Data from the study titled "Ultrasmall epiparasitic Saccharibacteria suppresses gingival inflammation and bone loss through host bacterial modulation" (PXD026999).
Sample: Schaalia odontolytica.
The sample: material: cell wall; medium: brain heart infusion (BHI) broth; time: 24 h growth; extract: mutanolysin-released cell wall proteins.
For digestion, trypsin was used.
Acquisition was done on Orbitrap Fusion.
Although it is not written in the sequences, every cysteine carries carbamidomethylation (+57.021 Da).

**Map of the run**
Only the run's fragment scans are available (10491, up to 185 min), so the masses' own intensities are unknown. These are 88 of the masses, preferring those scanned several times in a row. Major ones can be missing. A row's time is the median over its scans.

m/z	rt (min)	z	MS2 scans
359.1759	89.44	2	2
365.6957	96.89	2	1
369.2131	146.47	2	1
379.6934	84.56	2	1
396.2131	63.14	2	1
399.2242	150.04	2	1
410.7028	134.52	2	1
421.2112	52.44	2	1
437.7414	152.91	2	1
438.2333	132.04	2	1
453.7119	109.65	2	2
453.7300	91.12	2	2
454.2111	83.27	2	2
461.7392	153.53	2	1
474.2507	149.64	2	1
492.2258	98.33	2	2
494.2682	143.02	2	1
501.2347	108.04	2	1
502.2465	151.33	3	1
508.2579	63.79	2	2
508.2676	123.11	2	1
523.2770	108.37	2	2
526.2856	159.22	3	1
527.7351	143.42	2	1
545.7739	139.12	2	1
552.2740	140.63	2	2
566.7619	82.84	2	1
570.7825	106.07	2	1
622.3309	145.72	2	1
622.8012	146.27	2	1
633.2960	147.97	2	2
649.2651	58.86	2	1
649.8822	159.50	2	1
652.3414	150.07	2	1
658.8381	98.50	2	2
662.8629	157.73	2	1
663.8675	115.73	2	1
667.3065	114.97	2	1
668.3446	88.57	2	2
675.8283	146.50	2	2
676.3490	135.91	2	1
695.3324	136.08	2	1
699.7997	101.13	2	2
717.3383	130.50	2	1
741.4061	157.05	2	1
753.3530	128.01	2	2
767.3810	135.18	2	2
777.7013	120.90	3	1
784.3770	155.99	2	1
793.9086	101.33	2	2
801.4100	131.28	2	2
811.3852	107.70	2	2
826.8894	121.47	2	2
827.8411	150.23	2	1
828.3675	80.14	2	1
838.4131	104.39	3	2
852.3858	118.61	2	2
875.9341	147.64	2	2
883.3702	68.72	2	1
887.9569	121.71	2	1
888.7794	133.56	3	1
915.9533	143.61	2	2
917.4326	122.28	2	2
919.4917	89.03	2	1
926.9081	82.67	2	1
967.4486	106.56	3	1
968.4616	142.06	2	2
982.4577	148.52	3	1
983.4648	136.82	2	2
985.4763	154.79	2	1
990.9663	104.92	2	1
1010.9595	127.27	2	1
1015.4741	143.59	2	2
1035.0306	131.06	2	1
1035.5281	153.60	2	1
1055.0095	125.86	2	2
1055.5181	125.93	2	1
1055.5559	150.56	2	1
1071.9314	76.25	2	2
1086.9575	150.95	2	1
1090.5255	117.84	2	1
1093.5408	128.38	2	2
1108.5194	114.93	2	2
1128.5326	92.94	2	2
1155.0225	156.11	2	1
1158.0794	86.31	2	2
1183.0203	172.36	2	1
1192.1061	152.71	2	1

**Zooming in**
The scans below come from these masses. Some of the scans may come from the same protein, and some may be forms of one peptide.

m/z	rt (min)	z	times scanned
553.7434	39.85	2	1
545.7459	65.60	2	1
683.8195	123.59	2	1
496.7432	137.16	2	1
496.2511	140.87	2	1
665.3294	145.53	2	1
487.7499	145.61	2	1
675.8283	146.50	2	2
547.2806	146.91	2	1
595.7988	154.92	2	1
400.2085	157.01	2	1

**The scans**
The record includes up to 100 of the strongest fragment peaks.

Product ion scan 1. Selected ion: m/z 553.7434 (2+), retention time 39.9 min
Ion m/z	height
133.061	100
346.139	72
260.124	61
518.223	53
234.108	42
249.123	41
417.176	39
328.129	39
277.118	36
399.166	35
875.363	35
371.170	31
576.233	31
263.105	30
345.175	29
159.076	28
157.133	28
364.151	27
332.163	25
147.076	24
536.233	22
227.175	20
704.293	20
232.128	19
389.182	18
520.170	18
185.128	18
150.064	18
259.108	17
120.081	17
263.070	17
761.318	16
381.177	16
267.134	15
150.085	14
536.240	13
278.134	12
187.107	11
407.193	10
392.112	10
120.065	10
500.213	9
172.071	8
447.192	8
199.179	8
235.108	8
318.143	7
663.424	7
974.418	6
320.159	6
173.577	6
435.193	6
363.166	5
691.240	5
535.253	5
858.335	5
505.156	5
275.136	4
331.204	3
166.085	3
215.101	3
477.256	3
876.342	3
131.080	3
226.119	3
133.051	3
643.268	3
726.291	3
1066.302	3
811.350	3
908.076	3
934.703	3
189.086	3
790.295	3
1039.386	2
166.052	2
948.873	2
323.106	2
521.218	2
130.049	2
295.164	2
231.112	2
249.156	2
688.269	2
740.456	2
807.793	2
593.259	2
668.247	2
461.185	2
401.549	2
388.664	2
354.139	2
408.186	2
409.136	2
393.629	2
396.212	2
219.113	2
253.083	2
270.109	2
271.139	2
Possible identities: {"AIM(ox)DEQGNVN": "99%"}
From: Pyrophosphate--fructose 6-phosphate 1-phosphotransferase (pfp, A0A0V8RT15)
Fragment assignments: 133.061: y1 | 157.133: a2 | 185.128: b2 | 215.101: y2-NH3 | 232.128: y2 | 271.139: int. GNV | 332.163: b3 | 392.112: int. M(ox)DE | 447.192: b4 | 520.170: int. M(ox)DEQ | 576.233: b5 | 643.268: y6-NH3 | 704.293: b6 | 761.318: b7 | 858.335: b8-NH3 | 875.363: b8 | 974.418: b9

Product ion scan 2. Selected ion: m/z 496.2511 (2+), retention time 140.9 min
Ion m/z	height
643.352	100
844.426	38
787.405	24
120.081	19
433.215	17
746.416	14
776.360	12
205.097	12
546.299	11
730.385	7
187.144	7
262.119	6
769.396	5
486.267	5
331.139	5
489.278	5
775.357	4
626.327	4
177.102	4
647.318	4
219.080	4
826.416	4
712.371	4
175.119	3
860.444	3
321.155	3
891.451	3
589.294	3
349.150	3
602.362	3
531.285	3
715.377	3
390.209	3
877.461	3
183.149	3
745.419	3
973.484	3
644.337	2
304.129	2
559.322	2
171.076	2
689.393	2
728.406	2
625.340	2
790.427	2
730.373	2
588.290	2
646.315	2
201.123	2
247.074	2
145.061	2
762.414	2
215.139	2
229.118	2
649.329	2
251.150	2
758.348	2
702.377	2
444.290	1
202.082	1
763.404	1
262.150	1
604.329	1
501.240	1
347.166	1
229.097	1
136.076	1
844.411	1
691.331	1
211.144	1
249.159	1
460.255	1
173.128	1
Possible identities: {"FGGSPIGNSR": "99%"}
From: Pyrophosphate--fructose 6-phosphate 1-phosphotransferase (pfp, A0A0V8RT15)
Fragment assignments: 120.081: immonium F | 145.061: int. GS | 175.119: y1 | 177.102: a2 | 183.149: int. PI-CO | 202.082: int. NS | 205.097: b2 | 211.144: int. PI | 262.119: b3 | 262.150: y2 | 321.155: a4 | 331.139: b4-H2O | 349.150: b4 | 433.215: y4 | 546.299: y5 | 625.340: y6-H2O | 626.327: y6-NH3 | 643.352: y6 | 712.371: y7-H2O | 730.385: y7 | 769.396: y8-H2O | 787.405: y8 | 826.416: y9-H2O | 844.426: y9

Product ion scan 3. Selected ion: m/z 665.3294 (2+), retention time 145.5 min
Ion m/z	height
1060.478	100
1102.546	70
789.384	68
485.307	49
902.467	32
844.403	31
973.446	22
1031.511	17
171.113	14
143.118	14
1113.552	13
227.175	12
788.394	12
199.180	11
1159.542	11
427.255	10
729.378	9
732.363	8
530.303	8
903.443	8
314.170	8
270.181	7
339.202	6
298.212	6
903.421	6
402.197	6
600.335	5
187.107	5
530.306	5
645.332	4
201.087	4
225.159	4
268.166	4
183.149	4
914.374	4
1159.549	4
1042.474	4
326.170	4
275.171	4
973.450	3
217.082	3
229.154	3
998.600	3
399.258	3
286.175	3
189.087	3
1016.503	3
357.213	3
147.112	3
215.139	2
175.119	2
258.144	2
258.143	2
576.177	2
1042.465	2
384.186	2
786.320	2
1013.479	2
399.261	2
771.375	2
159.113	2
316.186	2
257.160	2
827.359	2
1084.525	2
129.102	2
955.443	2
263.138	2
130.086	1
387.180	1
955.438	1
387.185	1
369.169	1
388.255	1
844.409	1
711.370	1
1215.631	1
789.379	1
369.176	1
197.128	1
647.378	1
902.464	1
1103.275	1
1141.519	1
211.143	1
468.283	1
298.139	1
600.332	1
Possible identities: {"GLVSEDEDPLQK": "99%"}
From: Pyrophosphate--fructose 6-phosphate 1-phosphotransferase (pfp, A0A0V8RT15)
Fragment assignments: 129.102: y1-H2O | 130.086: y1-NH3 | 143.118: a2 | 147.112: y1 | 159.113: int. VS-CO | 171.113: b2 | 183.149: int. PL-CO | 187.107: int. VS | 189.087: int. SE-CO | 211.143: int. PL | 217.082: int. SE | 257.160: y2-H2O | 258.144: y2-NH3 | 270.181: b3 | 275.171: y2 | 326.170: int. DPL | 339.202: b4-H2O | 357.213: b4 | 388.255: y3 | 468.283: y4-NH3 | 485.307: y4 | 600.335: y5 | 711.370: y6-H2O | 729.378: y6 | 844.403: y7 | 955.438: y8-H2O | 973.446: y8 | 1042.465: y9-H2O | 1060.478: y9 | 1159.549: y10

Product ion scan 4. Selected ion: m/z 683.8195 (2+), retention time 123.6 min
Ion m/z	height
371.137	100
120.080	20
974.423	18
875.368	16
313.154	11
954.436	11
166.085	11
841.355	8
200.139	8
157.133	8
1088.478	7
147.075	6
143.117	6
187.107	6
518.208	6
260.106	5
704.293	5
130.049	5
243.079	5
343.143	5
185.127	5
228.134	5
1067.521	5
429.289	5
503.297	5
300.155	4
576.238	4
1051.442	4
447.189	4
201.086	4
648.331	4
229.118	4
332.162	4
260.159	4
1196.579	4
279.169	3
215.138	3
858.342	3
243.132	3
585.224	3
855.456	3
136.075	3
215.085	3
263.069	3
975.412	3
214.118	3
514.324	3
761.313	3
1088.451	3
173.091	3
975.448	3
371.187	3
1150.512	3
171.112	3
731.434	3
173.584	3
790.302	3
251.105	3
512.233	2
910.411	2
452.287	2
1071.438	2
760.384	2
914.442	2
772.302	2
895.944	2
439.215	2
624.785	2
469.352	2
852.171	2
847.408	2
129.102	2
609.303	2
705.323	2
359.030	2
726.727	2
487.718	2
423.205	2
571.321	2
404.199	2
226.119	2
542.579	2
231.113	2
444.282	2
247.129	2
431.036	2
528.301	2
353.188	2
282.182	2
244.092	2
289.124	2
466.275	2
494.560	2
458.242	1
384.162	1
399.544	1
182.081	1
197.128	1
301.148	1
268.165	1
Compared with scan 1, this peptide measures about 260.15 Da heavier. The peaks in common include that scan's b2, b3, b4, b5, b6, b7, b8 and b9.
Possible identities: {"AIM(ox)DEQGNVNIF": "99%"}
From: Pyrophosphate--fructose 6-phosphate 1-phosphotransferase (pfp, A0A0V8RT15)
Fragment assignments: 120.080: immonium F | 157.133: a2 | 166.085: y1 | 185.127: b2 | 268.165: b3-CH4SO | 279.169: y2 | 332.162: b3 | 447.189: b4 | 512.233: b5-CH4SO | 576.238: b5 | 704.293: b6 | 761.313: b7 | 858.342: b8-NH3 | 875.368: b8 | 974.423: b9 | 1071.438: b10-NH3 | 1088.478: b10

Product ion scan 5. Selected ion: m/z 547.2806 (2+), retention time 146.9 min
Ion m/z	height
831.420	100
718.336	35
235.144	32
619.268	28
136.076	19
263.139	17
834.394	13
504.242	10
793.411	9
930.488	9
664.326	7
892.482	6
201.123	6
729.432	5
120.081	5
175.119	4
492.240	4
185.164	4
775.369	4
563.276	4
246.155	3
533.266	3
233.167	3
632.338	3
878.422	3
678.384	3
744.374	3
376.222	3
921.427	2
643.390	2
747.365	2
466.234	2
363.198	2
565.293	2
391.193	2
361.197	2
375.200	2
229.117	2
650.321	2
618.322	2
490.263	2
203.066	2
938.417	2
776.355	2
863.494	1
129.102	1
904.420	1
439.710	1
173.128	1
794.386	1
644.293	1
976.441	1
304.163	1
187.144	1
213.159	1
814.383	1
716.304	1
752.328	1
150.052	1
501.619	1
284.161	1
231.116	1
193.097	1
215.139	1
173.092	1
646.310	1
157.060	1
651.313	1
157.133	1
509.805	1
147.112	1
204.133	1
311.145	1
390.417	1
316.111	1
Possible identities: {"YVLVDEEAR": "99%"}
From: Pyrophosphate--fructose 6-phosphate 1-phosphotransferase (pfp, A0A0V8RT15)
Fragment assignments: 136.076: immonium Y | 175.119: y1 | 185.164: int. VL-CO | 213.159: int. VL | 235.144: a2 | 246.155: y2 | 263.139: b2 | 375.200: y3 | 376.222: b3 | 504.242: y4 | 619.268: y5 | 718.336: y6 | 831.420: y7 | 930.488: y8

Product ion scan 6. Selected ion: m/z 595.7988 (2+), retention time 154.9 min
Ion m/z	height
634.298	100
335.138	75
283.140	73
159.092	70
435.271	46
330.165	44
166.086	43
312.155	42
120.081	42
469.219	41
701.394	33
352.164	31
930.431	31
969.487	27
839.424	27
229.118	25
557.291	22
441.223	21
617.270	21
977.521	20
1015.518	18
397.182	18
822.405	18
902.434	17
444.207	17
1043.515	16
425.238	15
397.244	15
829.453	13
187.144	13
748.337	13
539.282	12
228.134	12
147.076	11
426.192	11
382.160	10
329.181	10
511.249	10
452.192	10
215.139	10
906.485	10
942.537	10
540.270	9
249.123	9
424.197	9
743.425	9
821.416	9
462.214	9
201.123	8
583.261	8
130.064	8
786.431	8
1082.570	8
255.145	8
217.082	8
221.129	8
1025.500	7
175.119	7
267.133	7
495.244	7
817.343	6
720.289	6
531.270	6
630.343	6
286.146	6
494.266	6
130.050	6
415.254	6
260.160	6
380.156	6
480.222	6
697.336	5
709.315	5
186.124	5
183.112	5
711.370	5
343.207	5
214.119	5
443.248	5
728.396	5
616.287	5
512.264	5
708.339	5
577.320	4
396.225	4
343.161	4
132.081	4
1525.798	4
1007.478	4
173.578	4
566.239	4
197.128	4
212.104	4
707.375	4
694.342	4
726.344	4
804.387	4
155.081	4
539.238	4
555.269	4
Possible identities: {"LDTINPGQWF": "99%"}
From: Pyrophosphate--fructose 6-phosphate 1-phosphotransferase (pfp, A0A0V8RT15)
Fragment assignments: 120.081: immonium F | 159.092: immonium W | 166.086: y1 | 201.123: a2 | 229.118: b2 | 283.140: int. PGQ | 312.155: b3-H2O | 329.181: int. TIN | 330.165: b3 | 352.164: y2 | 397.182: int. NPGQ | 415.254: a4 | 425.238: b4-H2O | 443.248: b4 | 444.207: int. DTIN | 462.214: y3-H2O | 469.219: int. PGQW | 480.222: y3 | 539.282: b5-H2O | 540.270: b5-NH3 | 557.291: b5 | 617.270: y5-NH3 | 634.298: y5 | 694.342: b7-NH3 | 711.370: b7 | 748.337: y6 | 821.416: b8-H2O | 822.405: b8-NH3 | 839.424: b8 | 1025.500: b9

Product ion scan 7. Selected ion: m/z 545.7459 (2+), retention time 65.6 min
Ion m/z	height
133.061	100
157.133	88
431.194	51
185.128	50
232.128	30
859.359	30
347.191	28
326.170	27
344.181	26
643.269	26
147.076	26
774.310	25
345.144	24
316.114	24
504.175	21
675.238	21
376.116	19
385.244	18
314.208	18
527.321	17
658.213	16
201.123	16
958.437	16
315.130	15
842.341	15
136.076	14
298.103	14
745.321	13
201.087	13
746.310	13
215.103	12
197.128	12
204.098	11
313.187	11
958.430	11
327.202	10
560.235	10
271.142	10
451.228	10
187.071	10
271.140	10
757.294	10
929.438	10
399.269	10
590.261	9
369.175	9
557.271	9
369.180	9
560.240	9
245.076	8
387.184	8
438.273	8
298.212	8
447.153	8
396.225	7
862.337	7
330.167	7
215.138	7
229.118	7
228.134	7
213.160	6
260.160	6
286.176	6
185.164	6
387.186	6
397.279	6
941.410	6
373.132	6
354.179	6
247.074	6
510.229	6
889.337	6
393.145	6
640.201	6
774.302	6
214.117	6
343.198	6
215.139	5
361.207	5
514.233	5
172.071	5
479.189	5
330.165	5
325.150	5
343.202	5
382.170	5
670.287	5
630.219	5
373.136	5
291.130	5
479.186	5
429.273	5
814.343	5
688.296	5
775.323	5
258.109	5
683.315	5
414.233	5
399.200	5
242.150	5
Compared with scan 1, this peptide measures about 15.99 Da lighter. Recurring here: scan 1's b2, y1 and y2. Shifted by that mass: that scan's b4 to 431.194, b5 to 560.240, b6 to 688.296, b7 to 745.321, b8 to 859.359.
Possible identities: {"AIMDEQGNVN": "99%"}
From: Pyrophosphate--fructose 6-phosphate 1-phosphotransferase (pfp, A0A0V8RT15)
Fragment assignments: 133.061: y1 | 157.133: a2 | 185.128: b2 | 214.117: y2-H2O | 215.103: y2-NH3 | 232.128: y2 | 271.140: int. GNV | 315.130: int. EQG | 373.136: int. DEQ | 376.116: int. MDE | 399.200: int. QGNV | 431.194: b4 | 504.175: int. MDEQ | 560.240: b5 | 643.269: y6-NH3 | 670.287: b6-H2O | 688.296: b6 | 745.321: b7 | 775.323: y7 | 842.341: b8-NH3 | 859.359: b8 | 889.337: y8-NH3 | 941.410: b9-NH3 | 958.430: b9

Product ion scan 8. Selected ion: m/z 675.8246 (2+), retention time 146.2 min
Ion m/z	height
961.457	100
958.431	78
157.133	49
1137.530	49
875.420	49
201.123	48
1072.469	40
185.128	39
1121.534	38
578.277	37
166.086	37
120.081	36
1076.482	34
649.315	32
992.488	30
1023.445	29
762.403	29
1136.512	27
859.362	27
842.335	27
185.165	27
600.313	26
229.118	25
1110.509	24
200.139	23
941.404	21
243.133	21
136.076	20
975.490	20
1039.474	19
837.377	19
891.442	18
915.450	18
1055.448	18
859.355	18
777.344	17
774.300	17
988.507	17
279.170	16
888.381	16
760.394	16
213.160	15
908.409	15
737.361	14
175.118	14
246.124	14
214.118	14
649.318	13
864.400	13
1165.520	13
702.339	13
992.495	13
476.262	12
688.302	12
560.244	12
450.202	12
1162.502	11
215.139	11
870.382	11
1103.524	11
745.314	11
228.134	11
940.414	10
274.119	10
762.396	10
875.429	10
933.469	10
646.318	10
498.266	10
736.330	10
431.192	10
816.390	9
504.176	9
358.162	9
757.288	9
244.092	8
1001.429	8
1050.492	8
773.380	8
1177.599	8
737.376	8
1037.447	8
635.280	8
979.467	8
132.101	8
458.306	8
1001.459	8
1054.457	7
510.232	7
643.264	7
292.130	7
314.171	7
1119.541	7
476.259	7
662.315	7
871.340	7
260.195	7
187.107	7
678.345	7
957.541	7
Compared with scan 4, this peptide measures about 15.99 Da lighter. Shared peaks include scan 4's b2, y1 and y2. Shifted by that mass: that scan's b4 to 431.192, b5 to 560.244, b6 to 688.302, b7 to 745.314, b8 to 859.362.
Possible identities: {"AIMDEQGNVNIF": "99%"}
From: Pyrophosphate--fructose 6-phosphate 1-phosphotransferase (pfp, A0A0V8RT15)
Fragment assignments: 120.081: immonium F | 157.133: a2 | 166.086: y1 | 185.128: b2 | 279.170: y2 | 431.192: b4 | 504.176: int. MDEQ | 560.244: b5 | 646.318: y6-NH3 | 688.302: b6 | 745.314: b7 | 842.335: b8-NH3 | 859.362: b8 | 940.414: b9-H2O | 941.404: b9-NH3 | 958.431: b9 | 1054.457: b10-H2O | 1055.448: b10-NH3 | 1072.469: b10

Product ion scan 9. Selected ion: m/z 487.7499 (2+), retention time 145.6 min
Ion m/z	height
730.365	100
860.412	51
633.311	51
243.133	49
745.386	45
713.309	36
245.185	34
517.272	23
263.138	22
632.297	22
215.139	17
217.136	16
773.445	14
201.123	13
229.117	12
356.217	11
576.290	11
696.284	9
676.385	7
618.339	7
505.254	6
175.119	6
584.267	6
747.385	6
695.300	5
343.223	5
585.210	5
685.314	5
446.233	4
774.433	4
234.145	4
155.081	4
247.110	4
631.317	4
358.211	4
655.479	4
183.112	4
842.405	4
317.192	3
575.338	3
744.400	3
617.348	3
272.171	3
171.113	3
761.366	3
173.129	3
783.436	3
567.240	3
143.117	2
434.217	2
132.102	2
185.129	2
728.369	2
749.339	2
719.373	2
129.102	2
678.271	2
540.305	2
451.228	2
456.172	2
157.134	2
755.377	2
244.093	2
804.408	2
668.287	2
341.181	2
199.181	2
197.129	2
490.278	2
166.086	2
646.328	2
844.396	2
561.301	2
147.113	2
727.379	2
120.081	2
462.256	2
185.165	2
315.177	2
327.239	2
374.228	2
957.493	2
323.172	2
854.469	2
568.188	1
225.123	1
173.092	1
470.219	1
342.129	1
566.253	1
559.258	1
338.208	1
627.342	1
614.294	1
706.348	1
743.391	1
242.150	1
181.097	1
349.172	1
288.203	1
Possible identities: {"IDLDAEAAR at M+1": "90%"}
From: Pyrophosphate--fructose 6-phosphate 1-phosphotransferase (pfp, A0A0V8RT15)
Fragment assignments: 175.119: y1 | 201.123: a2 | 229.117: b2 | 317.192: y3 | 446.233: y4 | 517.272: y5 | 614.294: y6-H2O | 632.297: y6 | 727.379: y7-H2O | 745.386: y7 | 842.405: y8-H2O | 860.412: y8

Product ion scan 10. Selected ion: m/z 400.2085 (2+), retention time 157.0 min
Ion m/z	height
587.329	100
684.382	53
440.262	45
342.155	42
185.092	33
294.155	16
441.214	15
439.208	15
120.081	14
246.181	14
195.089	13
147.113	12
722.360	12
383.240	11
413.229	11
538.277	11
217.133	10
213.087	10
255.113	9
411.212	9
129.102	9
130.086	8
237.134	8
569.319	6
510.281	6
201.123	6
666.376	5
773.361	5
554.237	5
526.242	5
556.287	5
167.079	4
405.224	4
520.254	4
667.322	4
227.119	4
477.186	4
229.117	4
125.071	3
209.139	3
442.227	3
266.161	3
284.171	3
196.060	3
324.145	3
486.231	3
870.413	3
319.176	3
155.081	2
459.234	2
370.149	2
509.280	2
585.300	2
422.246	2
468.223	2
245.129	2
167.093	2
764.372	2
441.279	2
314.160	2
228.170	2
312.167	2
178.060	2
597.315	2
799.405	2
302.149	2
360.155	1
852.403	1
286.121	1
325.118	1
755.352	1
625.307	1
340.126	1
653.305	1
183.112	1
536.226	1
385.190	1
Possible identities: {"DPFGHVK": "99%"}
From: Pyrophosphate--fructose 6-phosphate 1-phosphotransferase (pfp, A0A0V8RT15)
Fragment assignments: 120.081: immonium F | 129.102: y1-H2O | 130.086: y1-NH3 | 147.113: y1 | 167.093: int. GH-CO | 185.092: a2 | 195.089: int. GH | 209.139: int. HV-CO | 213.087: b2 | 217.133: int. PF-CO | 228.170: y2-H2O | 237.134: int. HV | 245.129: int. PF | 246.181: y2 | 294.155: int. GHV | 302.149: int. PFG | 342.155: int. FGH | 360.155: b3 | 383.240: y3 | 439.208: int. PFGH | 440.262: y4 | 526.242: a5 | 536.226: b5-H2O | 538.277: int. PFGHV | 554.237: b5 | 587.329: y5 | 625.307: a6 | 653.305: b6 | 684.382: y6 | 799.405: precursor

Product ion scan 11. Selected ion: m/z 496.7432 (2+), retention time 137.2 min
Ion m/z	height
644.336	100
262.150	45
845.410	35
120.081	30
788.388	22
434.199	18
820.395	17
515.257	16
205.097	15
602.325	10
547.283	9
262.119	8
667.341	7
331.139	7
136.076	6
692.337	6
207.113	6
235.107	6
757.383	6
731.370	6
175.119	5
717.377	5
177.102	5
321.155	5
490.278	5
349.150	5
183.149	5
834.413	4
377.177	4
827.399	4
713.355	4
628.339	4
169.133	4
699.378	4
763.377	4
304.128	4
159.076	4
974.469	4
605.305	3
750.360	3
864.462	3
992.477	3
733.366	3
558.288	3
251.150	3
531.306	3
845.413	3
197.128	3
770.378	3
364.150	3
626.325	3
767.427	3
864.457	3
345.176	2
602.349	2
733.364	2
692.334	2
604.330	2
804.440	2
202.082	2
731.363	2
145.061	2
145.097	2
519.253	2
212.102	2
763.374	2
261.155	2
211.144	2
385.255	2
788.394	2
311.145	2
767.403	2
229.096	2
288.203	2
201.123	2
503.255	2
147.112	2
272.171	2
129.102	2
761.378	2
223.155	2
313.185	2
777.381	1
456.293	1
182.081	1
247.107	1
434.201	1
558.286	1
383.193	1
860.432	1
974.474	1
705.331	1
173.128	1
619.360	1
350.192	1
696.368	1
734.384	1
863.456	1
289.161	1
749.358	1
Relative to scan 2, the neutral mass is about 0.98 Da heavier. The peaks in common include scan 2's b2, b3, b4, y1 and y2. Shifted by that mass: scan 2's y4 to 434.199, y5 to 547.283, y6 to 644.336, y7 to 731.370, y8 to 788.388.
Possible identities: {"FGGSPIGN(deam)SR": "99%"}
From: Pyrophosphate--fructose 6-phosphate 1-phosphotransferase (pfp, A0A0V8RT15)
Fragment assignments: 120.081: immonium F | 145.061: int. GS | 175.119: y1 | 177.102: a2 | 183.149: int. PI-CO | 202.082: int. GGS | 205.097: b2 | 211.144: int. PI | 262.119: b3 | 262.150: y2 | 321.155: a4 | 331.139: b4-H2O | 349.150: b4 | 377.177: y3 | 383.193: int. PIGN(deam) | 434.199: y4 | 547.283: y5 | 626.325: y6-H2O | 644.336: y6 | 713.355: y7-H2O | 731.370: y7 | 770.378: y8-H2O | 788.388: y8 | 827.399: y9-H2O | 845.410: y9 | 992.477: precursor

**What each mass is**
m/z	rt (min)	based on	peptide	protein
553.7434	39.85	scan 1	AIM(ox)DEQGNVN	pfp
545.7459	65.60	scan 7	AIMDEQGNVN	pfp
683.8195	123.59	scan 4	AIM(ox)DEQGNVNIF	pfp
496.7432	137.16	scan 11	FGGSPIGN(deam)SR	pfp
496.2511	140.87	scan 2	FGGSPIGNSR	pfp
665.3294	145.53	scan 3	GLVSEDEDPLQK	pfp
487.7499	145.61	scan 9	IDLDAEAAR at M+1	pfp
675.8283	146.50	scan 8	AIMDEQGNVNIF	pfp
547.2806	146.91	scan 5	YVLVDEEAR	pfp
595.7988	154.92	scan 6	LDTINPGQWF	pfp
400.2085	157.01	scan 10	DPFGHVK	pfp

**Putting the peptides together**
- Scans 1, 2, 3, 4, 5, 6, 7, 8, 9, 10 and 11: 8 peptides of Pyrophosphate--fructose 6-phosphate 1-phosphotransferase (pfp, A0A0V8RT15). These scans cover residues 53-61, 70-79, 92-103, 242-250, 253-264 and 288-304 of its 405 residues.